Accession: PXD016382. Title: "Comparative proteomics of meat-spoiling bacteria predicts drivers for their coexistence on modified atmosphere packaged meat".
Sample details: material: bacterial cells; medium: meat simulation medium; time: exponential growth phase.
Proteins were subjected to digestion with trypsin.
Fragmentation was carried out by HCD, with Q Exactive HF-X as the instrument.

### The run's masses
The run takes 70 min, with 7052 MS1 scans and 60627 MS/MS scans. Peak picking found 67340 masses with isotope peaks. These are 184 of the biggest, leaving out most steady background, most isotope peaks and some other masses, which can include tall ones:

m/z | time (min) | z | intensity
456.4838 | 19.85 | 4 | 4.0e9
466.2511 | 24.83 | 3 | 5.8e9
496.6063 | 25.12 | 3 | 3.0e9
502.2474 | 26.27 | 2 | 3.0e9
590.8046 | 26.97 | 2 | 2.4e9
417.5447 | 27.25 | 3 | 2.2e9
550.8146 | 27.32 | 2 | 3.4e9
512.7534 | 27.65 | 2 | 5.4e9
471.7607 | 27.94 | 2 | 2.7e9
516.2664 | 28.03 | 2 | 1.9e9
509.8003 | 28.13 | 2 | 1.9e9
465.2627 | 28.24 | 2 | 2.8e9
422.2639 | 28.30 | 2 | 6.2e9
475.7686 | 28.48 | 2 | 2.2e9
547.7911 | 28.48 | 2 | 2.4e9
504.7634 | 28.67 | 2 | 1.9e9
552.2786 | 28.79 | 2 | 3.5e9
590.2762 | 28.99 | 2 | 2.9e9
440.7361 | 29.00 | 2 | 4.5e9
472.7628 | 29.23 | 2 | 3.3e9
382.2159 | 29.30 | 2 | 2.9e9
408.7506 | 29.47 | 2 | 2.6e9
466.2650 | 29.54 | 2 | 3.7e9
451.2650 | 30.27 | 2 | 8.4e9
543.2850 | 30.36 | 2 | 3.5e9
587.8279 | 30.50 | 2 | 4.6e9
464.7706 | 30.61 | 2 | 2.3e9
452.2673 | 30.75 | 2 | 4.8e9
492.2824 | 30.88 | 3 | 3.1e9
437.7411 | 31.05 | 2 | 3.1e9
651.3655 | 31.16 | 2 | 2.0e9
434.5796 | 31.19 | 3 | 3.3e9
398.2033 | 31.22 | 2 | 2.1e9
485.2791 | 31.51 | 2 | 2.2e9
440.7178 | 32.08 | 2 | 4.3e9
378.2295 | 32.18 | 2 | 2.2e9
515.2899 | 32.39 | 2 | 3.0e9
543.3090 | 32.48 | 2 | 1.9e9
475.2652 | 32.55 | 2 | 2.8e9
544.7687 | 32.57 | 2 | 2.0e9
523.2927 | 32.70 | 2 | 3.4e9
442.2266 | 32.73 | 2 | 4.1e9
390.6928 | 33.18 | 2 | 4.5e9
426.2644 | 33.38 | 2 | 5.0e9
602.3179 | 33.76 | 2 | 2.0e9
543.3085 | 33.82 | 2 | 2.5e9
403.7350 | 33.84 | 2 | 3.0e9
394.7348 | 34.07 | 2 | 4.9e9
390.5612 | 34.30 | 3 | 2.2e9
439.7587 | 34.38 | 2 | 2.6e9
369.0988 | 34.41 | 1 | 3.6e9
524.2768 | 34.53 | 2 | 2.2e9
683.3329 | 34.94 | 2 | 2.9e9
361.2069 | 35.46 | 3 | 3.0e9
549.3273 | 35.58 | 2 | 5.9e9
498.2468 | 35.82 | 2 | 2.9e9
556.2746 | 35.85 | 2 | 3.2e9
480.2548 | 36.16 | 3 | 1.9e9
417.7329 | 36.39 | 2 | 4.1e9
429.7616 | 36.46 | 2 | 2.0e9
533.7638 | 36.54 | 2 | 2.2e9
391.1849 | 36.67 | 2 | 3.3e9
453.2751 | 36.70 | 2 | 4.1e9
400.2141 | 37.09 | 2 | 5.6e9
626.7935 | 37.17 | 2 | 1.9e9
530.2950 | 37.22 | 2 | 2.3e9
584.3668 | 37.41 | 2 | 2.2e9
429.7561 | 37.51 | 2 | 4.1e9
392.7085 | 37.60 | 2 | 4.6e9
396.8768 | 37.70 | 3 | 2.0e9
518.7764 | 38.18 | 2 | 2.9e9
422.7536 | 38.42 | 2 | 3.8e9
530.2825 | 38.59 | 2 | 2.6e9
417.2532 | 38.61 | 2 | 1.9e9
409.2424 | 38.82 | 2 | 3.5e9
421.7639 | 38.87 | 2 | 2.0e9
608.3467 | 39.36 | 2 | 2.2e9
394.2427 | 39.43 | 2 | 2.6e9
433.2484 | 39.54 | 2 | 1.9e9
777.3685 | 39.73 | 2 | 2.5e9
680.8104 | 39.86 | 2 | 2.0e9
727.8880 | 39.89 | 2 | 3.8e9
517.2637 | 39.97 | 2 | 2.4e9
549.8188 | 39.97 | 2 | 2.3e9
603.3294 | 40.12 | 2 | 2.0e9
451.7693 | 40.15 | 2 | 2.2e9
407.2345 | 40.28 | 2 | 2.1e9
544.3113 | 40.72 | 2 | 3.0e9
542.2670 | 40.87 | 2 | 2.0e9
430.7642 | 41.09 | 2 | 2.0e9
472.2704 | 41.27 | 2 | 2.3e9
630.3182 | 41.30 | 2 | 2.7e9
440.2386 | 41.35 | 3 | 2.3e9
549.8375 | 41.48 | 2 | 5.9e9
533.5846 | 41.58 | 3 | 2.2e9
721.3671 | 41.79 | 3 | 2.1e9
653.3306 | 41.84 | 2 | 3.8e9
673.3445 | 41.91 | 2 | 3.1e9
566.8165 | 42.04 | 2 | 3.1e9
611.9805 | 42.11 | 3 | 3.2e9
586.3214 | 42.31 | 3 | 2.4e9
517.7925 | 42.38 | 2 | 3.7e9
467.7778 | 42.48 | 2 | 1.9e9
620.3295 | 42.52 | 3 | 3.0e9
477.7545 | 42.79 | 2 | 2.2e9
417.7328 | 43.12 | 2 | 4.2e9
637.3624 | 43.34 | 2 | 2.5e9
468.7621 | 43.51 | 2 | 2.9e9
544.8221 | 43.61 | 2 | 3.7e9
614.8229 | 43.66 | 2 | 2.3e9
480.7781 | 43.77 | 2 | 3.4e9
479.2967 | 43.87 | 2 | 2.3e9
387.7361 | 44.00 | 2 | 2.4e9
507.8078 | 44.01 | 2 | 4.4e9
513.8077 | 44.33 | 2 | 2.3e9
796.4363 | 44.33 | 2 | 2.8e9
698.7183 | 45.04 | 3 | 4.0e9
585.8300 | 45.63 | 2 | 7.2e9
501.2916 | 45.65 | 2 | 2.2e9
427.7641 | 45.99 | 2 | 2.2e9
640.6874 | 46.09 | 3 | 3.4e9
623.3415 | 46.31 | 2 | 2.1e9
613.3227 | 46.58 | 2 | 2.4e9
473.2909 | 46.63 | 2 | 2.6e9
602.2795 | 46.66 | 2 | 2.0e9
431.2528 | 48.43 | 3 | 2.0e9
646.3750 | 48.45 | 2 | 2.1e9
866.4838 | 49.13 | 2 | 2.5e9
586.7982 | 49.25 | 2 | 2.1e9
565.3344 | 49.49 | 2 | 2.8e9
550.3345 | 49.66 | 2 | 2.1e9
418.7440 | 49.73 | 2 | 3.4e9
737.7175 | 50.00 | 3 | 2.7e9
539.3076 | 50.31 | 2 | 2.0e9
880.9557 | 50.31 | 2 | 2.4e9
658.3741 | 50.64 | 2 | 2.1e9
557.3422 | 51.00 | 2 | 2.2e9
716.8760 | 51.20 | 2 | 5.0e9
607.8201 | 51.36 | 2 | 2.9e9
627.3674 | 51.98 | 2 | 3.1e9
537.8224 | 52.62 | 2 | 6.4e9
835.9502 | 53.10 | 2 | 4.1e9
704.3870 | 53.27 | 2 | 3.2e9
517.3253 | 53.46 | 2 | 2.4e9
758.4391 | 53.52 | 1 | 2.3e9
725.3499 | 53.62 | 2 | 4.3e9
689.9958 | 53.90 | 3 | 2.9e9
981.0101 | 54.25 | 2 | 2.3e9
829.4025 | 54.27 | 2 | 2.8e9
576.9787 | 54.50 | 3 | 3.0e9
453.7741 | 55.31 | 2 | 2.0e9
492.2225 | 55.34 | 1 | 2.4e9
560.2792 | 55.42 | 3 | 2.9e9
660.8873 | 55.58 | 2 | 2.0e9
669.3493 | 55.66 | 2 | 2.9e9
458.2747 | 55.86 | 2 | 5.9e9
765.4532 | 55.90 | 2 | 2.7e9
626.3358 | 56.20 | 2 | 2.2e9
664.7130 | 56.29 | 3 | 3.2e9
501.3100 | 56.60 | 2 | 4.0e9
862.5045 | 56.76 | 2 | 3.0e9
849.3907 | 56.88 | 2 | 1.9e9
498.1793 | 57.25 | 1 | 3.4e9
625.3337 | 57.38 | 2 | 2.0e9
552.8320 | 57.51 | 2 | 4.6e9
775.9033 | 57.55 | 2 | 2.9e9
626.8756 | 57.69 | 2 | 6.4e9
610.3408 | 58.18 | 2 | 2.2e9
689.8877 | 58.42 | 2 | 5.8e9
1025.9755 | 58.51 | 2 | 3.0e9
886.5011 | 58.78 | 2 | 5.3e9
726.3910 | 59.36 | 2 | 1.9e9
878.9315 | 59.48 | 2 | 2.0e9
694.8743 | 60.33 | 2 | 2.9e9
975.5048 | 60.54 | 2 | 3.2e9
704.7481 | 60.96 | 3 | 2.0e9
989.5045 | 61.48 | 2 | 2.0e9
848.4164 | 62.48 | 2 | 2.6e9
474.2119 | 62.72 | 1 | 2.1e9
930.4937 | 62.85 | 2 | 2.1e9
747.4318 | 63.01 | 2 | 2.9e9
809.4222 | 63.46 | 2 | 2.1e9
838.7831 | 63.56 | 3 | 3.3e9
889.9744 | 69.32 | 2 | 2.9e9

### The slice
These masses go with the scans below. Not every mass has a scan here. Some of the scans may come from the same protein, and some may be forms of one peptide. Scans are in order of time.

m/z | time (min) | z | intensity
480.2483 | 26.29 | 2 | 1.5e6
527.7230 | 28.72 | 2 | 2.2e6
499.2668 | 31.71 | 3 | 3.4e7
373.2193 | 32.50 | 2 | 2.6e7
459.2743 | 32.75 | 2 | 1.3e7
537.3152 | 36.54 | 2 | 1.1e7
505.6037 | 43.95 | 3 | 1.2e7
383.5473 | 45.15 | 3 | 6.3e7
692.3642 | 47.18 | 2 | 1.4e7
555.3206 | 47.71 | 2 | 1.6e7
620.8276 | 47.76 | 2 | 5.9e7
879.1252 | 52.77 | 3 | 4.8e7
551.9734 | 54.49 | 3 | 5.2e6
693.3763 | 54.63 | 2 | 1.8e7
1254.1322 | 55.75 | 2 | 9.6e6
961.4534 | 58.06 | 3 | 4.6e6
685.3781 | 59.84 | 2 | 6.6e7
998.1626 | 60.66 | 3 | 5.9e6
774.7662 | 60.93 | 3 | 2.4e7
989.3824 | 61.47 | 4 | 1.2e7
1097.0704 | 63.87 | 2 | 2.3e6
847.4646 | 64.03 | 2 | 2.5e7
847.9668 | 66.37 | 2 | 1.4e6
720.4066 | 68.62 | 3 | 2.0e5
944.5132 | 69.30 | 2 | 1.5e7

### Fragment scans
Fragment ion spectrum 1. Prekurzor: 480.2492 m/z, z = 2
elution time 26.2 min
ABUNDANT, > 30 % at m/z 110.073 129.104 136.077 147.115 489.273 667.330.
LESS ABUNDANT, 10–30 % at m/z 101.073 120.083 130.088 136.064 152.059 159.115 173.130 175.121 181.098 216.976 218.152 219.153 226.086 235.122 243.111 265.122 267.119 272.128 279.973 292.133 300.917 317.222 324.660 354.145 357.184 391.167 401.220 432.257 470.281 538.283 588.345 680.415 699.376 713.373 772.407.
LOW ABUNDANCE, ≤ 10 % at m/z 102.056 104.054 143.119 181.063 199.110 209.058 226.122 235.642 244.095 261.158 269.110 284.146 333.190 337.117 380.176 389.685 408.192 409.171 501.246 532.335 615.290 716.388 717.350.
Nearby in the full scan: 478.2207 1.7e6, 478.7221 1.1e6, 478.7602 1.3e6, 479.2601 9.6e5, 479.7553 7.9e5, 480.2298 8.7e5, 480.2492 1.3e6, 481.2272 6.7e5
Possible peptides:
  ENQVVENK, 98%
Protein: DUF916 and DUF3324 domain-containing protein (RAK27_14550, A0AAW9JX52, Carnobacterium maltaromaticum)
Peak annotations: 129.104 [y1-H2O]; 489.273 [y4]; 147.115 [y1]; 588.345 [y5]; 354.145 [b3-H2O]; 101.073 [Q immonium]; 130.088 [y1-NH3]; 226.086 [b2-H2O]; 699.376 [y6-NH3]; 102.056 [a1]; 244.095 [b2]; 261.158 [y2]

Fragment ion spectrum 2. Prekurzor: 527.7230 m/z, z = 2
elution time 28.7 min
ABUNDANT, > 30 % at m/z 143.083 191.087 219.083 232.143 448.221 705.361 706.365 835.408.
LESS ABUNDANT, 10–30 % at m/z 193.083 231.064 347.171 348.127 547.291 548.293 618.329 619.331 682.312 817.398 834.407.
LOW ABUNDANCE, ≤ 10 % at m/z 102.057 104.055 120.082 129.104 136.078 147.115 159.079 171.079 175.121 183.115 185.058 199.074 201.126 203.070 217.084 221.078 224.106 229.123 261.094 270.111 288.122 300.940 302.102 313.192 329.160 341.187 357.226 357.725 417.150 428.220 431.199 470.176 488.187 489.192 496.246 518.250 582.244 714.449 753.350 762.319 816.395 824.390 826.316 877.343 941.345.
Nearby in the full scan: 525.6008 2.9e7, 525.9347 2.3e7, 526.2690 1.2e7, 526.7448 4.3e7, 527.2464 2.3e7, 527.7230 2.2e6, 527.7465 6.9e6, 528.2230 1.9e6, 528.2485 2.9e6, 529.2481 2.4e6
Possible peptides:
  DDAAGESFDK, 45%
  DDAAGEAYDK, 10%
More than one peptide fits the precursor and some of the fragments.
Protein: tRNA N6-adenosine threonylcarbamoyltransferase (tsaD, A0AB35G165), if the peptide is right
Peak annotations, taking the likeliest candidate: 682.312 [y6]; 231.064 [b2]; 753.350 [y7]; 302.102 [b3]; 824.390 [y8]; 102.057 [E immonium]; 129.104 [y1-H2O]; 203.070 [a2]; 496.246 [y4]; 147.115 [y1]; 120.082 [F immonium]

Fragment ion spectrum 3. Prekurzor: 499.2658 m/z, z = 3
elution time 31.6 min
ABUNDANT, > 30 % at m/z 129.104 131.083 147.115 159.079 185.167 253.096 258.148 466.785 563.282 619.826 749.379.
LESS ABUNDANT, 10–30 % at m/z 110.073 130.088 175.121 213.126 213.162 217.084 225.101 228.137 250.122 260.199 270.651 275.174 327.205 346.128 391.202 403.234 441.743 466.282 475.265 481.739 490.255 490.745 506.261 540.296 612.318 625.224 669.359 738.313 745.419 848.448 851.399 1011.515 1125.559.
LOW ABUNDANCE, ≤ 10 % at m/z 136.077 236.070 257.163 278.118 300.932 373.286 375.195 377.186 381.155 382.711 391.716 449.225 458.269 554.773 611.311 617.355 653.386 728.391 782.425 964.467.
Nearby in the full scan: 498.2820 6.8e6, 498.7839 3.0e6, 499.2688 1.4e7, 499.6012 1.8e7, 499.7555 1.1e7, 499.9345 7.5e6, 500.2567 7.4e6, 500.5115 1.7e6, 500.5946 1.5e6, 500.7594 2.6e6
Possible peptides:
  SAVINYVHHAEQK, 99%
Protein: tRNA N6-adenosine threonylcarbamoyltransferase (tsaD, A0AB35G165)
Peak annotations: 131.083 [a2]; 159.079 [b2]; 619.826 [y10 2+]; 563.282 [y9 2+]; 147.115 [y1]; 258.148 [b3]; 185.167 [VI-CO internal]; 129.104 [y1-H2O]; 749.379 [y6]; 669.359 [y11 2+]; 130.088 [y1-NH3]; 110.073 [H immonium]; 228.137 [IN internal]; 612.318 [y5]; 848.448 [y7]; 506.261 [y8 2+]; 275.174 [y2]; 250.122 [NY-CO internal]; 1125.559 [y9]; 213.162 [VI internal]; 391.202 [INY internal]; 327.205 [VIN internal]; 1011.515 [y8]; 136.077 [Y immonium]; 257.163 [y2-H2O]; 377.186 [NYV internal]; 278.118 [NY internal]; 554.773 [y9-NH3 2+]; 375.195 [y6 2+]; 611.311 [b11 2+]
Further peaks fit a co-eluting peptide: TDELHIDR, charge 2, m/z 499.76; its peaks: 175.121 [y1]; 217.084 [b2]; 346.128 [b3]; 403.234 [y3]; 540.296 [y4]; 653.386 [y5]; 782.425 [y6]

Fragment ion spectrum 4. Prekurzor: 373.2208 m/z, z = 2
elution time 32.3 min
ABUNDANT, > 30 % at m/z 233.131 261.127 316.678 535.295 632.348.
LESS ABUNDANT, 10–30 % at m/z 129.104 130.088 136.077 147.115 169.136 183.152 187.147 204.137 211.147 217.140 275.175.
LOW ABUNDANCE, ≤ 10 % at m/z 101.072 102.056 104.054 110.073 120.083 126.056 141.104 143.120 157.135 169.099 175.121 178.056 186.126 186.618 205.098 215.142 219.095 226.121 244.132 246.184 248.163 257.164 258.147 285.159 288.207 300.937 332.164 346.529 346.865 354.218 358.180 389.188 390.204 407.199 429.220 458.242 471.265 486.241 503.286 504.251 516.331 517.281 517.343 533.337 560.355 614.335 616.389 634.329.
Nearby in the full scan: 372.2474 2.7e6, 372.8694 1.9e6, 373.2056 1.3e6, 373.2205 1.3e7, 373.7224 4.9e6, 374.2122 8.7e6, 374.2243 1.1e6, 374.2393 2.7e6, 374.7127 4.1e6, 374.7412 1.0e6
Possible peptides:
  LPYPAGK, 95%
Protein: tRNA N6-adenosine threonylcarbamoyltransferase (tsaD, A0AB35G165)
Peak annotations: 316.678 [y6 2+]; 233.131 [PY-CO internal]; 632.348 [y6]; 535.295 [y5]; 261.127 [PY internal]; 129.104 [y1-H2O]; 183.152 [a2]; 204.137 [y2]; 147.115 [y1]; 136.077 [Y immonium]; 211.147 [b2]; 275.175 [y3]; 130.088 [y1-NH3]; 354.218 [y4-H2O]; 226.121 [PAG internal]; 186.126 [y2-H2O]; 258.147 [y3-NH3]; 169.099 [PA internal]; 486.241 [PYPAG internal]; 429.220 [PYPA internal]; 471.265 [b4]; 257.164 [y3-H2O]; 186.618 [y4 2+]; 141.104 [PA-CO internal]; 332.164 [YPA internal]; 389.188 [YPAG internal]; 358.180 [PYP internal]

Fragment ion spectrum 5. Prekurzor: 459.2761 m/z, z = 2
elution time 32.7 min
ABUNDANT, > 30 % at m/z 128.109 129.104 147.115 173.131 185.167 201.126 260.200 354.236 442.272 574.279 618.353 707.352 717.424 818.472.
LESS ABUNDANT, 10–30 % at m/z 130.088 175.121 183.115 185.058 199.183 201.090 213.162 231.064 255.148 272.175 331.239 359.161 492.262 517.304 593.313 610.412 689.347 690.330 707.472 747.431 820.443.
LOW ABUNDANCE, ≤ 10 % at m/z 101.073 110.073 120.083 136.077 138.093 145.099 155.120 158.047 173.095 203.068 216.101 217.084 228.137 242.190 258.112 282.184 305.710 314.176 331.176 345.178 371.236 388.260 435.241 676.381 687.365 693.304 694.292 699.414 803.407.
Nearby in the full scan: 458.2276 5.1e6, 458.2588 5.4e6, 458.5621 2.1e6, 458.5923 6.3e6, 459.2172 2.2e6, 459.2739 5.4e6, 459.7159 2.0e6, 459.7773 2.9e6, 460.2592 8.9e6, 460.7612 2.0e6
Possible peptides:
  VTVTEQIK, 99%
Protein: Alpha-galactosidase (KII88_02205, A0AB35FY71)
Peak annotations: 173.131 [a2]; 717.424 [y6]; 618.353 [y5]; 201.126 [b2]; 147.115 [y1]; 129.104 [y1-H2O]; 260.200 [y2]; 818.472 [y7]; 183.115 [b2-H2O]; 130.088 [y1-NH3]; 359.161 [TEQ internal]; 517.304 [y4]; 388.260 [y3]; 101.073 [Q immonium]; 242.190 [y2-H2O]; 282.184 [b3-H2O]; 371.236 [y3-NH3]; 699.414 [y6-H2O]
Further peaks fit a co-eluting peptide: VLNTGYPR, charge 2, m/z 460.26; its peaks: 175.121 [y1]; 213.162 [b2]; 272.175 [y2]; 435.241 [y3]; 492.262 [y4]; 593.313 [y5]; 707.352 [y6]; 820.443 [y7]

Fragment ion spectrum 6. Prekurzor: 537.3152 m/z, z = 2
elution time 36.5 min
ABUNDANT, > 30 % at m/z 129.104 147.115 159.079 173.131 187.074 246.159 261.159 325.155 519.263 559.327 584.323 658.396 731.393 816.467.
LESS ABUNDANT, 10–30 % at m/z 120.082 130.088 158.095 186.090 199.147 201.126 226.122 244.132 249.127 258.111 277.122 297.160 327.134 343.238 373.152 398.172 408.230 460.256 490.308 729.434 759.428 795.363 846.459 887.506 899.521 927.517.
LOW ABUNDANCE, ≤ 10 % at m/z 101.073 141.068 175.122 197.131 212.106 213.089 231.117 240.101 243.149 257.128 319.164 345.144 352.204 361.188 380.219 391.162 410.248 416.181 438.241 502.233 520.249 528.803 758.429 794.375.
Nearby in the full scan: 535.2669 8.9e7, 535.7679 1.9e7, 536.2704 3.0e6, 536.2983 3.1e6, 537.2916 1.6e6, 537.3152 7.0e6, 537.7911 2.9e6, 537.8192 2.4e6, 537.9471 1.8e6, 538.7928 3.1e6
Possible peptides:
  RALQDFPVK, 99%
Protein: tRNA N6-adenosine threonylcarbamoyltransferase (tsaD, A0AB35G165)
Peak annotations: 129.104 [y1-H2O]; 584.323 [b5]; 147.115 [y1]; 731.393 [b6]; 120.082 [F immonium]; 490.308 [y4]; 130.088 [y1-NH3]; 343.238 [y3]; 927.517 [b8]; 899.521 [a8]; 101.073 [Q immonium]; 528.803 [p-NH3 2+]

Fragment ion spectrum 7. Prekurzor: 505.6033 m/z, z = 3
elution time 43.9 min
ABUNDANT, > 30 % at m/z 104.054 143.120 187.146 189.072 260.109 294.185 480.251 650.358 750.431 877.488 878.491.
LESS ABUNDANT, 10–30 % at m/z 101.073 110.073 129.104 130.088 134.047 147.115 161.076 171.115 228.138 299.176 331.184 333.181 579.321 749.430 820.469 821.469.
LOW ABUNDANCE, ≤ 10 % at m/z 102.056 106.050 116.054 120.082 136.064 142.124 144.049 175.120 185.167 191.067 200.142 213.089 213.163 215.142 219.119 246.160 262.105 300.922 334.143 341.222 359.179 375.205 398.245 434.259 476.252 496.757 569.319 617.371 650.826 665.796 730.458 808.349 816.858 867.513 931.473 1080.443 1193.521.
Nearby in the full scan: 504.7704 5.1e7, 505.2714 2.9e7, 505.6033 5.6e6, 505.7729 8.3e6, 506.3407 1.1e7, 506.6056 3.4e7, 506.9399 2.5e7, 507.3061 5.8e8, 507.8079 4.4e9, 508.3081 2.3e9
Possible peptides:
  TIDDMAHIGQATIK isolated at M+1, 50%
  TIDDMAHLGQATIK isolated at M+1, 25%
The sequence fits with Ile and with Leu.
Protein: tRNA N6-adenosine threonylcarbamoyltransferase (tsaD, A0AB35G165), if the peptide is right
Peak annotations, taking the likeliest candidate: 104.054 [M immonium]; 187.146 [a2]; 147.115 [y1]; 129.104 [y1-H2O]; 110.073 [H immonium]; 299.176 [IGQ internal]; 101.073 [Q immonium]; 130.088 [y1-NH3]; 215.142 [b2]; 617.371 [y6]; 730.458 [y7]; 434.259 [y8 2+]; 867.513 [y8]

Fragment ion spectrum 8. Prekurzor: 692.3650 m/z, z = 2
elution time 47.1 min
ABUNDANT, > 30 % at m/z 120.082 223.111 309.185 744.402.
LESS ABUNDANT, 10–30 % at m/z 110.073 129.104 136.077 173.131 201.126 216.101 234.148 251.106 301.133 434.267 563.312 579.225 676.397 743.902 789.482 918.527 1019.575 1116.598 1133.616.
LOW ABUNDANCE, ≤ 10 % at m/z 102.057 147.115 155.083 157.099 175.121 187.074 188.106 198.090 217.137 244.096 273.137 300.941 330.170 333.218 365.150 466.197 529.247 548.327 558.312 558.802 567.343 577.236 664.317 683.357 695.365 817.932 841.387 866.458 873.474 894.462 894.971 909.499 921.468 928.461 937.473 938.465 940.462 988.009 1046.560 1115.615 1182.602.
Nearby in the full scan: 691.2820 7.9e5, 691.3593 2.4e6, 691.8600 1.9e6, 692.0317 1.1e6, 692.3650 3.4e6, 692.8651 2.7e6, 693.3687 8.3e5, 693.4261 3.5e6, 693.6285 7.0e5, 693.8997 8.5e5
Possible peptides:
  SYNTELLETVSK, 99%
Protein: Polyprenyl synthetase family protein (KIJ07_01525, A0ABS7V1S7)
Peak annotations: 223.111 [a2]; 789.482 [y7]; 1133.616 [y10]; 251.106 [b2]; 173.131 [TV-CO internal]; 676.397 [y6]; 136.077 [Y immonium]; 918.527 [y8]; 1019.575 [y9]; 563.312 [y5]; 434.267 [y4]; 234.148 [y2]; 201.126 [TV internal]; 216.101 [NT internal]; 1116.598 [y10-NH3]; 129.104 [y1-H2O]; 558.312 [y10-H2O 2+]; 102.057 [E immonium]; 558.802 [y10-NH3 2+]; 330.170 [ETV internal]; 1115.615 [y10-H2O]; 147.115 [y1]; 365.150 [b3]; 333.218 [y3]; 188.106 [NT-CO internal]; 577.236 [b5-H2O]; 466.197 [b4]; 683.357 [p-H2O 2+]; 198.090 [NT-H2O internal]

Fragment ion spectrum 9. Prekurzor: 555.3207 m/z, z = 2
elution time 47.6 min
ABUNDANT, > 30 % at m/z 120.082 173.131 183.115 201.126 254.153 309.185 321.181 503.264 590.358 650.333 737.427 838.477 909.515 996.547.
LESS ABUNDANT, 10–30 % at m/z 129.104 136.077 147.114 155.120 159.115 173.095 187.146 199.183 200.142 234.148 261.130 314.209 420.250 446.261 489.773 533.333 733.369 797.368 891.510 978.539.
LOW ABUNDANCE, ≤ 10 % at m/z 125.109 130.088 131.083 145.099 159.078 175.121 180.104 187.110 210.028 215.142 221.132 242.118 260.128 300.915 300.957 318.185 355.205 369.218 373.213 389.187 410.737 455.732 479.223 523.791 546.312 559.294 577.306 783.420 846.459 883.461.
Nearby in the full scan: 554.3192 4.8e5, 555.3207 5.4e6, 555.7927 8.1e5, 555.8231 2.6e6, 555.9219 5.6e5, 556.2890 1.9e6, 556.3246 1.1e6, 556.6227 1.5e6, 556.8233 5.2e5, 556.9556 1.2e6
Possible peptides:
  LSATFGLVSSK, 99%
Protein: Polyprenyl synthetase family protein (KIJ07_01525, A0ABS7V1S7)
Peak annotations: 173.131 [a2]; 201.126 [b2]; 909.515 [y9]; 737.427 [y7]; 590.358 [y6]; 996.547 [y10]; 838.477 [y8]; 321.181 [y3]; 183.115 [b2-H2O]; 254.153 [b3-H2O]; 120.082 [F immonium]; 420.250 [y4]; 129.104 [y1-H2O]; 173.095 [AT internal]; 159.115 [VS-CO internal]; 533.333 [y5]; 978.539 [y10-H2O]; 489.773 [y10-H2O 2+]; 234.148 [y2]; 891.510 [y9-H2O]; 147.114 [y1]; 260.128 [SAT internal]; 355.205 [b4-H2O]; 145.099 [AT-CO internal]; 546.312 [p-H2O 2+]; 242.118 [SAT-H2O internal]; 373.213 [b4]; 410.737 [y8-H2O 2+]; 559.294 [b6-H2O]; 369.218 [y7 2+]; 131.083 [SA-CO internal]; 159.078 [SA internal]; 130.088 [y1-NH3]; 577.306 [b6]; 187.110 [VS internal]; 318.185 [FGL internal]

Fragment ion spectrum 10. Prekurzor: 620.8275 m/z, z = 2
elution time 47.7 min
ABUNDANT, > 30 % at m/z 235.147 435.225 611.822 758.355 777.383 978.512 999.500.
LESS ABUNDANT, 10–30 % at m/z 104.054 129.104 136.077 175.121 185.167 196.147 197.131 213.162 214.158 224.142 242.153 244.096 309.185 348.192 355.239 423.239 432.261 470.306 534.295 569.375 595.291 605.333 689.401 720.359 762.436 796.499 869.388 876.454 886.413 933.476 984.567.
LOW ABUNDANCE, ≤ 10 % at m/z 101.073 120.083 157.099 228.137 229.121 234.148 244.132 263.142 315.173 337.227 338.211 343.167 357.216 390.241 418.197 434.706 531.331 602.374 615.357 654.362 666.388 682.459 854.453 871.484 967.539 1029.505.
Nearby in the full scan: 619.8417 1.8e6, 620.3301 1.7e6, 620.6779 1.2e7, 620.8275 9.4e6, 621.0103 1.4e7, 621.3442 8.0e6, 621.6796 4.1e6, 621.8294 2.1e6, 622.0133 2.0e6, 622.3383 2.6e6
Possible peptides:
  QLLQYGDFTR, 99%
Protein: Alpha-galactosidase (KII88_02205, A0AB35FY71)
Peak annotations: 758.355 [y6]; 611.822 [p-H2O 2+]; 999.500 [y8]; 136.077 [Y immonium]; 595.291 [y5]; 214.158 [a2]; 886.413 [y7]; 242.153 [b2]; 423.239 [y3]; 224.142 [b2-H2O]; 869.388 [y7-NH3]; 355.239 [b3]; 175.121 [y1]; 338.211 [b3-NH3]; 101.073 [a1]; 120.083 [F immonium]; 337.227 [b3-H2O]; 434.706 [y7-H2O 2+]
Further peaks fit a co-eluting peptide: IDKIVLNMGVGDAVSNSK, charge 3, m/z 620.68; its peaks: 229.121 [b2]; 234.148 [y2]; 348.192 [y3]; 357.216 [b3]; 435.225 [y4]; 470.306 [b4]; 534.295 [y5]; 569.375 [b5]; 605.333 [y6]; 682.459 [b6]; 720.359 [y7]; 777.383 [y8]; 796.499 [b7]; 876.454 [y9]; 933.476 [y10]; 984.567 [b9]

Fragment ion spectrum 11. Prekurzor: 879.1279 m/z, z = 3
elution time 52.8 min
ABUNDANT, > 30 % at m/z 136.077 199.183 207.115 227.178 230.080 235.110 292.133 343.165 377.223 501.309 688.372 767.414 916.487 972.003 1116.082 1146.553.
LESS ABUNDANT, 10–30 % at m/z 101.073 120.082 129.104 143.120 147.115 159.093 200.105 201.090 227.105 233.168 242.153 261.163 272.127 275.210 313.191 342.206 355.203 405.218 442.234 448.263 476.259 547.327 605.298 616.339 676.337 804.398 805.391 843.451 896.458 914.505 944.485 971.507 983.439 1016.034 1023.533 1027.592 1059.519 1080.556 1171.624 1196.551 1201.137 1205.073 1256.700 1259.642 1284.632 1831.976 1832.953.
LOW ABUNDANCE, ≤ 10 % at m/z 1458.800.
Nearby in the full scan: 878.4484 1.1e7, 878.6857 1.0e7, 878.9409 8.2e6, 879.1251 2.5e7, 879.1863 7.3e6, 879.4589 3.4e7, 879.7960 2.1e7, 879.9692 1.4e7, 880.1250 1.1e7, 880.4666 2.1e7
Possible peptides:
  YAGLAEAQPEFTTTQLANLDPEKK, 99%
Protein: Alpha-galactosidase (KII88_02205, A0AB35FY71)
Peak annotations: 916.487 [y16 2+]; 292.133 [b3]; 501.309 [y4]; 136.077 [Y immonium]; 207.115 [a2]; 343.165 [NLD internal]; 235.110 [b2]; 377.223 [a4]; 972.003 [y17-NH3 2+]; 1116.082 [y20 2+]; 914.505 [y8]; 1016.034 [y18 2+]; 242.153 [y4-H2O 2+]; 1080.556 [y19 2+]; 971.507 [y17-H2O 2+]; 405.218 [b4]; 201.090 [AE internal]; 275.210 [y2]; 227.105 [PE internal]; 313.191 [QLA internal]; 616.339 [y5]; 120.082 [F immonium]; 1027.592 [y9]; 101.073 [Q immonium]; 1831.976 [y16]; 804.398 [b8]; 448.263 [a5]; 147.115 [y1]; 1256.700 [y11]; 355.203 [PEK internal]; 129.104 [y1-H2O]; 272.127 [AEA internal]; 1201.137 [y22 2+]; 200.105 [AQ internal]; 676.337 [b7]; 476.259 [b5]; 605.298 [b6]; 1458.800 [y13]

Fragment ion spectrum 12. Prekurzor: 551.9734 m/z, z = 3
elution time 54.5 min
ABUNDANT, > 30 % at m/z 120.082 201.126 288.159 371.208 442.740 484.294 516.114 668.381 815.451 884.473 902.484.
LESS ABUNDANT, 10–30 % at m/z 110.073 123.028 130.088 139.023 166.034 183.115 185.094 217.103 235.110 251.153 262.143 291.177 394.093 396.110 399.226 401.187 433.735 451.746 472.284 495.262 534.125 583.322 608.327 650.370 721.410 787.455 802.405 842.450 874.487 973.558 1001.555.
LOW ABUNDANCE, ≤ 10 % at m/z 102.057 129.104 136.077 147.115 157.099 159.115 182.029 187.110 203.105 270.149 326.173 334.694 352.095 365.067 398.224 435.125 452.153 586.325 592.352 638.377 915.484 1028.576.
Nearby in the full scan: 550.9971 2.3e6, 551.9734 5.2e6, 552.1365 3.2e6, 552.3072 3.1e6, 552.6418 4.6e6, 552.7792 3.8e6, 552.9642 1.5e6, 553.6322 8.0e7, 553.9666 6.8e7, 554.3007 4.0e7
Possible peptides:
  EVFIHLLSENPIDK, 99%
Protein: TetR/AcrR family transcriptional regulator (KII88_03980, A0AB35FYW1)
Peak annotations: 120.082 [F immonium]; 201.126 [a2]; 472.284 [y4]; 721.410 [b6-H2O]; 608.327 [b5-H2O]; 802.405 [y7]; 110.073 [H immonium]; 583.322 [y10 2+]; 262.143 [y2]; 130.088 [y1-NH3]; 915.484 [y8]; 586.325 [y5]; 398.224 [FIH internal]; 147.115 [y1]; 102.057 [a1]; 129.104 [y1-H2O]; 326.173 [PID internal]; 1028.576 [y9]

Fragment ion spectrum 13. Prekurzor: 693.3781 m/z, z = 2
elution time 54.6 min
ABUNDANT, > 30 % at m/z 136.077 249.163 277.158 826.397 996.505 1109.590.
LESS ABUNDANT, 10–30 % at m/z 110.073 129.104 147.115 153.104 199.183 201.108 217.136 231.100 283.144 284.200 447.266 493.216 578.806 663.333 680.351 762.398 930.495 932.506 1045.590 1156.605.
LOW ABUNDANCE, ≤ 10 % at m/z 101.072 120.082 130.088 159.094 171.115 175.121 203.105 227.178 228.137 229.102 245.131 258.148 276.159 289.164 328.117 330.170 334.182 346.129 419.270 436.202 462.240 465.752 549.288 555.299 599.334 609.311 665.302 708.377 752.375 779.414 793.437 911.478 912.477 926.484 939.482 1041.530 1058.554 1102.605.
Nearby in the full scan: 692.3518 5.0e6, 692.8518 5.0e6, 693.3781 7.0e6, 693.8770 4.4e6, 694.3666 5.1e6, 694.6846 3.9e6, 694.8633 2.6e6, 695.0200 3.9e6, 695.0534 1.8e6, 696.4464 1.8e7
Possible peptides:
  YILGLYNLM[Oxidation]NR, 99%
Protein: Alpha-galactosidase (KII88_02205, A0AB35FY71)
Peak annotations: 249.163 [a2]; 277.158 [b2]; 136.077 [Y immonium]; 996.505 [y8]; 1109.590 [y9]; 826.397 [y6]; 1045.590 [y9-CH4SO]; 932.506 [y8-CH4SO]; 663.333 [y5]; 762.398 [y6-CH4SO]; 199.183 [IL-CO internal]; 447.266 [b4]; 284.200 [ILG internal]; 939.482 [y7]; 436.202 [y3]; 334.182 [GLY internal]; 227.178 [IL internal]; 549.288 [y4]; 419.270 [a4]; 599.334 [y5-CH4SO]; 555.299 [y9 2+]; 289.164 [y2]; 228.137 [NL internal]; 171.115 [LG internal]; 175.121 [y1]

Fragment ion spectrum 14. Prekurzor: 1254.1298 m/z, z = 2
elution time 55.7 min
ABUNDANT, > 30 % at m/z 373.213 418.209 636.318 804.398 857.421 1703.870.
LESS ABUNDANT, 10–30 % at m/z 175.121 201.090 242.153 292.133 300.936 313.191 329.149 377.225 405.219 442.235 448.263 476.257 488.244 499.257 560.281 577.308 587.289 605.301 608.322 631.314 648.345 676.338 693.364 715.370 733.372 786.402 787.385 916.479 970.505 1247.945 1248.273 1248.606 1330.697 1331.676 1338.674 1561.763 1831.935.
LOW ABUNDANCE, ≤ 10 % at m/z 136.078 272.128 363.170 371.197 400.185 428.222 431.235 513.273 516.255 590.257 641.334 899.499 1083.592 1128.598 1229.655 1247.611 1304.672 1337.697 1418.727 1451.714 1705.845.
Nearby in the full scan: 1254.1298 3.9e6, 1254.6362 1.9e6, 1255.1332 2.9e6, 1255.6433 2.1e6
Relative to scan 11, this peptide measures about 128.12 Da lighter. Recurring here: that scan's b3, b4, b5, b6, b7 and b8. Moved by the same mass: scan 11's y8 to 786.402 (y7 here), y11 to 1128.598 (y10 here), y13 to 1330.697 (y12 here), y16 to 1703.870 (y15 here).
Possible peptides:
  YAGLAEAQPEFTTTQLANLDPEK, 99%
Protein: Alpha-galactosidase (KII88_02205, A0AB35FY71)
Peak annotations: 1703.870 [y15]; 373.213 [y3]; 804.398 [b8]; 676.338 [b7]; 292.133 [b3]; 786.402 [y7]; 605.301 [b6]; 1330.697 [y12]; 476.257 [b5]; 488.244 [y4]; 377.225 [a4]; 715.370 [y6]; 448.263 [a5]; 587.289 [b6-H2O]; 405.219 [b4]; 313.191 [QLA internal]; 329.149 [EAQ internal]; 577.308 [a6]; 648.345 [a7]; 1831.935 [y16]; 242.153 [AGL internal]; 899.499 [y8]; 1229.655 [y11]; 272.128 [AEA internal]; 400.185 [AEAQ internal]; 136.078 [Y immonium]; 371.197 [GLAE internal]; 1128.598 [y10]
Further peaks fit a co-eluting peptide: AVQEAHPDVDIYTGSLDDGLDKNGYIIPGLGDAGDR, charge 3, m/z 1252.95; its peaks: 175.121 [y1]; 418.209 [y4]; 428.222 [b4]; 499.257 [b5]; 590.257 [y6]; 636.318 [b6]; 733.372 [b7]; 857.421 [y9]; 970.505 [y10]; 1083.592 [y11]

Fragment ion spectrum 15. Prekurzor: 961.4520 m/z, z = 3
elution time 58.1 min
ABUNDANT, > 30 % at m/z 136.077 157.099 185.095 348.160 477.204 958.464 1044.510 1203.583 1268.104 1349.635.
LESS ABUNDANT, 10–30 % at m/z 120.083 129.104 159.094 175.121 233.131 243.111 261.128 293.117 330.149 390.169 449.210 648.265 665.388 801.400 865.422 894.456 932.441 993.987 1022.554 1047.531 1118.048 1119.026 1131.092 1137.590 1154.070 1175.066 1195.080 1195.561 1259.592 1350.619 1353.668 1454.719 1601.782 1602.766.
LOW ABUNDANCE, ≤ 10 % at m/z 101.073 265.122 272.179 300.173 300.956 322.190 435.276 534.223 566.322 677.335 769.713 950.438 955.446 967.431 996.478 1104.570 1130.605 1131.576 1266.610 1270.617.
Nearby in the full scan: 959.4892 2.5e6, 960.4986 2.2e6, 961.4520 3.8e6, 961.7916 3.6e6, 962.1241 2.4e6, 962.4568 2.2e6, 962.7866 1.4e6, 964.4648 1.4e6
Possible peptides:
  SPYEGNFTAWQFTSEDKNDVMLFR, 99%
Protein: Alpha-galactosidase (KII88_02205, A0AB35FY71)
Peak annotations: 136.077 [Y immonium]; 1203.583 [y20 2+]; 157.099 [a2]; 185.095 [b2]; 1044.510 [y17 2+]; 1268.104 [y21 2+]; 348.160 [b3]; 958.464 [y15 2+]; 477.204 [b4]; 1349.635 [y22 2+]; 1118.048 [y18 2+]; 932.441 [y23 3+]; 993.987 [y16 2+]; 665.388 [y5]; 1175.066 [y19 2+]; 159.094 [W immonium]; 1454.719 [y12]; 175.121 [y1]; 120.083 [F immonium]; 233.131 [PY-CO internal]; 865.422 [y14 2+]; 801.400 [y13 2+]; 894.456 [y7]; 1353.668 [y11]; 1259.592 [y21-NH3 2+]; 330.149 [b3-H2O]; 1601.782 [y13]; 1022.554 [y8]; 293.117 [YE internal]; 390.169 [PYE internal]; 261.128 [PY internal]; 1195.080 [y20-NH3 2+]; 449.210 [a4]; 1137.590 [y9]; 648.265 [b6]; 967.431 [b9]; 265.122 [YE-CO internal]; 534.223 [b5]; 101.073 [Q immonium]; 566.322 [y4]; 955.446 [p-H2O 3+]; 677.335 [y11 2+]; 1266.610 [y10]; 322.190 [y2]; 435.276 [y3]

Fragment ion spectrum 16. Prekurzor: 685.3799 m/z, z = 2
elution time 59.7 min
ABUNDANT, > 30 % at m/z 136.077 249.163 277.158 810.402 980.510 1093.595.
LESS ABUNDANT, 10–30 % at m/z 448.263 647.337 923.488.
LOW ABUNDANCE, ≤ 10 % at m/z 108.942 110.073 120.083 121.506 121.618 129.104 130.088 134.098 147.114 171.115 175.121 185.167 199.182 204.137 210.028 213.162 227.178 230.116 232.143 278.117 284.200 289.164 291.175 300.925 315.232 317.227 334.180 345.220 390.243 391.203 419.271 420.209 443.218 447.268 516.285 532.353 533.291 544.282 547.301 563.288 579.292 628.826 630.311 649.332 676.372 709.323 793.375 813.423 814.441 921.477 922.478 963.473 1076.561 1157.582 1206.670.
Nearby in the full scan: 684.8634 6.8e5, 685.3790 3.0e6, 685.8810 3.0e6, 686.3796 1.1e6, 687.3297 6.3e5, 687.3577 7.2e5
Against scan 13, the neutral mass is about 16.00 Da lighter. Recurring here: scan 13's b2, b4, y1 and y2. Shifted by that mass: that scan's y3 to 420.209, y4 to 533.291, y5 to 647.337, y6 to 810.402, y7 to 923.488.
Possible peptides:
  YILGLYNLMNR, 99%
Protein: Alpha-galactosidase (KII88_02205, A0AB35FY71)
Peak annotations: 249.163 [a2]; 136.077 [Y immonium]; 1093.595 [y9]; 277.158 [b2]; 980.510 [y8]; 810.402 [y6]; 647.337 [y5]; 923.488 [y7]; 420.209 [y3]; 447.268 [b4]; 284.200 [ILG internal]; 533.291 [y4]; 334.180 [GLY internal]; 175.121 [y1]; 289.164 [y2]; 419.271 [a4]; 171.115 [LG internal]; 199.182 [IL-CO internal]; 227.178 [IL internal]; 390.243 [b3]; 547.301 [y9 2+]; 676.372 [p-H2O 2+]; 630.311 [y5-NH3]; 793.375 [y6-NH3]; 278.117 [YN internal]; 1076.561 [y9-NH3]; 1206.670 [y10]; 391.203 [LYN internal]

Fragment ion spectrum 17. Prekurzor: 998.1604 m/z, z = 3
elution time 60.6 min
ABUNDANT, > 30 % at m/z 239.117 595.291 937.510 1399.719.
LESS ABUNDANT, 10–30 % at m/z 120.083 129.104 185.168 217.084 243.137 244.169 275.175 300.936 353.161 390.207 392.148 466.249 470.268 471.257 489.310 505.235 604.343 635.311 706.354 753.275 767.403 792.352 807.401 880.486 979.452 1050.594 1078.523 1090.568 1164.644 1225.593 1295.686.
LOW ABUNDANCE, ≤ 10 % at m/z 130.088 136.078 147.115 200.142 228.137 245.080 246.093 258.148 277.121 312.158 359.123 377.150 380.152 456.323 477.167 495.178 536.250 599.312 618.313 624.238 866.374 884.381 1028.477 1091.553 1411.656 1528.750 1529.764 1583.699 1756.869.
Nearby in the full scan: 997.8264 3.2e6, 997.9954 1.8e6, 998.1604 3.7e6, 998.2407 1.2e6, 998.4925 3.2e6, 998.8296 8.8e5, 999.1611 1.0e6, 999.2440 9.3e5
Possible peptides:
  KYEDVATGDVFGGDELMNIGLYDTLQK isolated at M+1, 99%
Protein: Alpha-galactosidase (KII88_02205, A0AB35FY71)
Peak annotations: 937.510 [y8]; 120.083 [F immonium]; 1164.644 [y10]; 767.403 [y6]; 1295.686 [y11]; 979.452 [b9]; 1078.523 [b10]; 1050.594 [y9]; 604.343 [y5]; 635.311 [b5]; 129.104 [y1-H2O]; 1225.593 [b11]; 489.310 [y4]; 706.354 [b6]; 243.137 [EL internal]; 217.084 [DT internal]; 807.401 [b7]; 275.175 [y2]; 792.352 [b15 2+]; 880.486 [y7]; 1583.699 [b15]; 136.078 [Y immonium]; 359.123 [GGDE internal]; 377.150 [FGGD internal]; 147.115 [y1]; 228.137 [NI internal]; 536.250 [b4]; 130.088 [y1-NH3]; 258.148 [y2-NH3]; 246.093 [MN internal]; 200.142 [NI-CO internal]; 245.080 [ED internal]; 380.152 [YDT internal]

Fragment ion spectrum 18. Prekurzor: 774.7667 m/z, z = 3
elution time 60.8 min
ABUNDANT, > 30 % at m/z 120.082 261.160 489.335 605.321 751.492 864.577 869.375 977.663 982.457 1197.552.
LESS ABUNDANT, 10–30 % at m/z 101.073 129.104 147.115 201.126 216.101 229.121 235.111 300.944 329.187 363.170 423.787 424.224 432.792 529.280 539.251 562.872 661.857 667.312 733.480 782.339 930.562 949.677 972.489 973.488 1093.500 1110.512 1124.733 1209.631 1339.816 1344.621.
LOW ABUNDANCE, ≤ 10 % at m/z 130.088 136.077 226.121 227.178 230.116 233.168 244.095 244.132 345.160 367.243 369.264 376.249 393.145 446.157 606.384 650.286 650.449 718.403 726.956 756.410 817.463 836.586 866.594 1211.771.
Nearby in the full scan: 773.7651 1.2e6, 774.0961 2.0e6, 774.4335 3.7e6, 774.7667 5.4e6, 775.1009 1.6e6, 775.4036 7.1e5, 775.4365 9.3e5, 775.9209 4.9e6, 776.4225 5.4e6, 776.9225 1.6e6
Possible peptides:
  LVRPALTLIFSQLSDQDYNK isolated at M+1, 99%
Protein: Polyprenyl synthetase family protein (KIJ07_01525, A0ABS7V1S7)
Peak annotations: 864.577 [b8]; 869.375 [y7]; 977.663 [b9]; 120.082 [F immonium]; 982.457 [y8]; 261.160 [y2]; 489.335 [b9 2+]; 751.492 [b7]; 1197.552 [y10]; 423.787 [b8-H2O 2+]; 432.792 [b8 2+]; 782.339 [y6]; 129.104 [y1-H2O]; 216.101 [SQ internal]; 1344.621 [y11]; 1124.733 [b10]; 147.115 [y1]; 539.251 [y4]; 424.224 [y3]; 667.312 [y5]; 101.073 [Q immonium]; 363.170 [FSQ internal]; 733.480 [b7-H2O]; 562.872 [b10 2+]; 235.111 [FS internal]; 1093.500 [y9-NH3]; 1339.816 [b12]; 201.126 [LS internal]; 1110.512 [y9]; 329.187 [SQL internal]; 1211.771 [b11]; 369.264 [b3]; 367.243 [b7-H2O 2+]; 606.384 [b11 2+]; 650.449 [b6]; 130.088 [y1-NH3]; 836.586 [a8]; 136.077 [Y immonium]; 650.286 [y5-NH3]; 244.132 [y2-NH3]; 345.160 [FSQ-H2O internal]; 376.249 [b7 2+]; 446.157 [SDQD internal]; 244.095 [DQ internal]; 726.956 [b13 2+]; 227.178 [LI internal]; 393.145 [DYN internal]

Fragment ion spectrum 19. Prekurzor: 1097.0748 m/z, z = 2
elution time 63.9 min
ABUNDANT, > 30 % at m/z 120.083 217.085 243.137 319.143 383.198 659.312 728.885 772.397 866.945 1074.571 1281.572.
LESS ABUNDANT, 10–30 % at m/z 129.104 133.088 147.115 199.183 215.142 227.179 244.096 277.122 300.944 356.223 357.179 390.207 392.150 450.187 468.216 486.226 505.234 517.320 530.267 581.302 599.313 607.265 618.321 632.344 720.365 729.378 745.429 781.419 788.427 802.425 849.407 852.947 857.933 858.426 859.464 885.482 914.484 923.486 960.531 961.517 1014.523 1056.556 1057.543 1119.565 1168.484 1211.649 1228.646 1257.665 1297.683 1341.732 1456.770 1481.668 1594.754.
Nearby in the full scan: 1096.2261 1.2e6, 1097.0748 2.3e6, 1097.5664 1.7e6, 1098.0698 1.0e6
Possible peptides:
  KFAGLDLNTNPGLDFELLES, 99%
Protein: tRNA N6-adenosine threonylcarbamoyltransferase (tsaD, A0AB35G165)
Peak annotations: 1074.571 [b10]; 383.198 [PGLD internal]; 659.312 [PGLDFE internal]; 120.083 [F immonium]; 866.945 [b16 2+]; 728.885 [b14 2+]; 217.085 [y2-H2O]; 1119.565 [y10]; 858.426 [b16-NH3 2+]; 1341.732 [b13]; 1057.543 [b10-NH3]; 517.320 [b5]; 1456.770 [b14]; 960.531 [b9]; 745.429 [b7]; 857.933 [b16-H2O 2+]; 505.234 [LDFE internal]; 632.344 [b6]; 277.122 [FE internal]; 227.179 [LL internal]; 199.183 [LL-CO internal]; 392.150 [DFE internal]; 923.486 [b17 2+]; 802.425 [b15 2+]; 859.464 [b8]; 357.179 [AGLD internal]; 390.207 [FEL internal]; 720.365 [b14-NH3 2+]; 914.484 [b17-H2O 2+]; 1056.556 [b10-H2O]; 356.223 [ELL internal]; 1228.646 [b12]; 530.267 [PGLDF internal]
Further peaks fit a co-eluting peptide: ELQDIISILGM[Oxidation]DELSDEEK, charge 2, m/z 1097.04; its peaks: 147.115 [y1]; 243.137 [b2]; 486.226 [b4]; 599.313 [b5]; 607.265 [y5]; 1168.484 [y10]; 1281.572 [y11]

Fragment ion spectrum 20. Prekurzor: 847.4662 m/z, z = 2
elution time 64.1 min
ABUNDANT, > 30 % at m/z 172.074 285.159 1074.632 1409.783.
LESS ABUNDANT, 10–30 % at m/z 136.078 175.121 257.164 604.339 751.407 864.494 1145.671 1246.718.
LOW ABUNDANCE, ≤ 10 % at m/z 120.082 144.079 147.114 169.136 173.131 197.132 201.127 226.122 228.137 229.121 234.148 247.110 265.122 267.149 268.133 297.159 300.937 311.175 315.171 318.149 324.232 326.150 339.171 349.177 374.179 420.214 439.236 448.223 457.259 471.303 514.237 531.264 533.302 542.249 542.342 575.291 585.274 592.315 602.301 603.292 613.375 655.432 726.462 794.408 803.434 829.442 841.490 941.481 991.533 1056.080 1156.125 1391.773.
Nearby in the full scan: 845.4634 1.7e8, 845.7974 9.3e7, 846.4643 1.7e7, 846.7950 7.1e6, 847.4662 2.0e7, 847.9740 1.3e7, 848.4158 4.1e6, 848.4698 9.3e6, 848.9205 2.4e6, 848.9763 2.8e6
Possible peptides:
  NGIYTAPILFALADSK, 90%
Protein: Polyprenyl synthetase family protein (KIJ07_01525, A0ABS7V1S7)
Peak annotations: 285.159 [b3]; 1074.632 [y10]; 172.074 [b2]; 1409.783 [y13]; 1246.718 [y12]; 1145.671 [y11]; 257.164 [a3]; 604.339 [y6]; 136.078 [Y immonium]; 751.407 [y7]; 864.494 [y8]; 268.133 [b3-NH3]; 533.302 [y5]; 602.301 [b6-H2O]; 144.079 [a2]; 420.214 [y4]; 542.342 [PILFA internal]; 267.149 [b3-H2O]; 234.148 [y2]; 147.114 [y1]; 531.264 [b5-H2O]; 120.082 [F immonium]; 448.223 [b4]; 1391.773 [y13-H2O]; 349.177 [y3]; 324.232 [PIL internal]; 247.110 [YT-H2O internal]; 265.122 [YT internal]; 471.303 [PILF internal]

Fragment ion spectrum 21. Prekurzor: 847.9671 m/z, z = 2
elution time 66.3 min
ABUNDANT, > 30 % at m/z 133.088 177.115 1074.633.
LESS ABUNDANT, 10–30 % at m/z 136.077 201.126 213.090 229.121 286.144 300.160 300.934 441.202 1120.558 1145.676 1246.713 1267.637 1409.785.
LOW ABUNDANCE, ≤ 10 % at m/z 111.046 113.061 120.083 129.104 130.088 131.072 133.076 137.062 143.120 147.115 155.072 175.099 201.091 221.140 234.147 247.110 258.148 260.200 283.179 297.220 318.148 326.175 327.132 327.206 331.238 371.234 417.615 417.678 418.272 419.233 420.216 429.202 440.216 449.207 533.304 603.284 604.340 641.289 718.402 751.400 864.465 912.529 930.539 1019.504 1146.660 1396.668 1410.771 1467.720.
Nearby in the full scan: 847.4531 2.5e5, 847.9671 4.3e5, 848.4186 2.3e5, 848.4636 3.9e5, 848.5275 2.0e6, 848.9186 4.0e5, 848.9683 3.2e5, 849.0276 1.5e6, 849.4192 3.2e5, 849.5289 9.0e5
Relative to scan 20, this peptide measures about 1.00 Da heavier. Shared peaks include scan 20's y4, y5, y6, y7, y10, y11, y12 and y13.
Possible peptides:
  N[Deamidated]GIYTAPILFALADSK, 95%
Protein: Polyprenyl synthetase family protein (KIJ07_01525, A0ABS7V1S7)
Peak annotations: 1074.633 [y10]; 286.144 [b3]; 1145.676 [y11]; 1246.713 [y12]; 136.077 [Y immonium]; 300.160 [LAD internal]; 1409.785 [y13]; 147.115 [y1]; 258.148 [a3]; 120.083 [F immonium]; 603.284 [b6-H2O]; 129.104 [y1-H2O]; 604.340 [y6]; 751.400 [y7]; 449.207 [b4]; 130.088 [y1-NH3]; 420.216 [y4]; 533.304 [y5]; 234.147 [y2]

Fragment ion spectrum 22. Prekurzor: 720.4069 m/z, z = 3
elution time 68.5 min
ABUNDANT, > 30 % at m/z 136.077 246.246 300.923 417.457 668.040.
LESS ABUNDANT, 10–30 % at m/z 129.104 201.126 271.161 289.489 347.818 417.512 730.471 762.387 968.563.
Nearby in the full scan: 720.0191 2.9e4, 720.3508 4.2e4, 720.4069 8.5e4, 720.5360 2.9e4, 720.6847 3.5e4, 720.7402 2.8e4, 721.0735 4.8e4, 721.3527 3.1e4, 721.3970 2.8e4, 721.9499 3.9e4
Possible peptides: unidentified

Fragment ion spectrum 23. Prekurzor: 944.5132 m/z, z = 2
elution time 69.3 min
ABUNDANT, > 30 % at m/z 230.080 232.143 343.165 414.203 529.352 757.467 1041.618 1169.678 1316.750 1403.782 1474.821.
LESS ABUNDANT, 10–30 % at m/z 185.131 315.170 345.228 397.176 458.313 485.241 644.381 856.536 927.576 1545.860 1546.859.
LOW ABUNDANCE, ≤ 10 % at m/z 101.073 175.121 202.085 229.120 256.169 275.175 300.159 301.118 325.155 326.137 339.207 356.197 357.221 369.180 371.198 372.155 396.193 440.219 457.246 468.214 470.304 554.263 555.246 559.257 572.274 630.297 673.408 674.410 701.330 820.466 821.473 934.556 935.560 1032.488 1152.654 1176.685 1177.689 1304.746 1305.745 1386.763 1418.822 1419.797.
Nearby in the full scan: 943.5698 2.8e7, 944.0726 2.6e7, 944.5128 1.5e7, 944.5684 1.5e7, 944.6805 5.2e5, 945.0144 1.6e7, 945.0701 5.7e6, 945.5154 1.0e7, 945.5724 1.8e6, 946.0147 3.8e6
Possible peptides:
  NDLAASFQNAVIDALLGR, 99%
Protein: tRNA N6-adenosine threonylcarbamoyltransferase (tsaD, A0AB35G165)
Peak annotations: 343.165 [b3]; 230.080 [b2]; 1403.782 [y13]; 414.203 [b4]; 1041.618 [y10]; 1474.821 [y14]; 529.352 [y5]; 1169.678 [y11]; 757.467 [y7]; 232.143 [y2]; 1316.750 [y12]; 644.381 [y6]; 856.536 [y8]; 345.228 [y3]; 927.576 [y9]; 485.241 [b5]; 1546.859 [y15 13C]; 1545.860 [y15]; 315.170 [a3]; 185.131 [LA internal]; 458.313 [y4]; 397.176 [b4-NH3]; 1152.654 [y11-NH3]; 300.159 [DLA internal]; 468.214 [b5-NH3]; 457.246 [a5]; 572.274 [b6]; 554.263 [b6-H2O]; 175.121 [y1]; 325.155 [b3-H2O]; 326.137 [b3-NH3]; 202.085 [a2]; 701.330 [b7-H2O]; 371.198 [DLAA internal]; 1386.763 [y13-NH3]; 229.120 [DL internal]; 1032.488 [b10]; 555.246 [b6-NH3]; 256.169 [LAA internal]; 101.073 [Q immonium]; 396.193 [b4-H2O]

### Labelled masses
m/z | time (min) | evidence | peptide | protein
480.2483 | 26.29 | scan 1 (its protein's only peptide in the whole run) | ENQVVENK | DUF916 and DUF3324 domain-containing protein (A0AAW9JX52) (rests on one peptide)
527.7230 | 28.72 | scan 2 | DDAAGESFDK (only a guess) | tsaD, if the peptide is right
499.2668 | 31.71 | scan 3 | SAVINYVHHAEQK | tsaD
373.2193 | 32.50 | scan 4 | LPYPAGK | tsaD
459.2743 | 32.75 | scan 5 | VTVTEQIK | Alpha-galactosidase (A0AB35FY71)
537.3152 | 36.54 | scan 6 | RALQDFPVK | tsaD
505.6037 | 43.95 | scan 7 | TIDDMAHIGQATIK isolated at M+1 (uncertain) | tsaD, if the peptide is right
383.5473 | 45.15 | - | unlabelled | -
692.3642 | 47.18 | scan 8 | SYNTELLETVSK | Polyprenyl synthetase family protein (A0ABS7V1S7)
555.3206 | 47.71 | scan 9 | LSATFGLVSSK | Polyprenyl synthetase family protein (A0ABS7V1S7)
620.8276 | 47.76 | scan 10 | QLLQYGDFTR | Alpha-galactosidase (A0AB35FY71)
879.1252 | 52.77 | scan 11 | YAGLAEAQPEFTTTQLANLDPEKK | Alpha-galactosidase (A0AB35FY71)
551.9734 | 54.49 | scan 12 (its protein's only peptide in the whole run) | EVFIHLLSENPIDK | TetR/AcrR family transcriptional regulator (A0AB35FYW1) (rests on one peptide)
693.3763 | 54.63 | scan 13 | YILGLYNLM[Oxidation]NR | Alpha-galactosidase (A0AB35FY71)
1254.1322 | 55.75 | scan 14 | YAGLAEAQPEFTTTQLANLDPEK | Alpha-galactosidase (A0AB35FY71)
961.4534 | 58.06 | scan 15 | SPYEGNFTAWQFTSEDKNDVMLFR | Alpha-galactosidase (A0AB35FY71)
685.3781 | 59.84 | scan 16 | YILGLYNLMNR | Alpha-galactosidase (A0AB35FY71)
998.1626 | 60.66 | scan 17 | KYEDVATGDVFGGDELMNIGLYDTLQK isolated at M+1 | Alpha-galactosidase (A0AB35FY71)
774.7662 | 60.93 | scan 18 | LVRPALTLIFSQLSDQDYNK isolated at M+1 | Polyprenyl synthetase family protein (A0ABS7V1S7)
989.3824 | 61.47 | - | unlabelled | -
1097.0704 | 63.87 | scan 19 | KFAGLDLNTNPGLDFELLES | tsaD
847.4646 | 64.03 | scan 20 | NGIYTAPILFALADSK | Polyprenyl synthetase family protein (A0ABS7V1S7)
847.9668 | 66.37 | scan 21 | N[Deamidated]GIYTAPILFALADSK | Polyprenyl synthetase family protein (A0ABS7V1S7)
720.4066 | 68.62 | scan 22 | unlabelled | -
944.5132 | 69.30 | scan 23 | NDLAASFQNAVIDALLGR | tsaD

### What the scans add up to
- Scans 3, 4, 6, 19 and 23: 5 peptides of tRNA N6-adenosine threonylcarbamoyltransferase (tsaD, A0AB35G165). These scans cover residues 175-181, 215-227, 234-251, 254-262 and 319-338 of its 338 residues. Scans 2 and 7 may belong here too.
- Scans 5, 10, 11, 13, 14, 15, 16 and 17: 7 peptides of Alpha-galactosidase (KII88_02205, A0AB35FY71). These scans cover residues 507-517, 620-627, 634-643 and 646-719 of its 738 residues.
- Scans 8, 9, 18, 20 and 21: 4 peptides of Polyprenyl synthetase family protein (KIJ07_01525, A0ABS7V1S7). These scans cover residues 51-70, 183-205 and 242-257 of its 332 residues.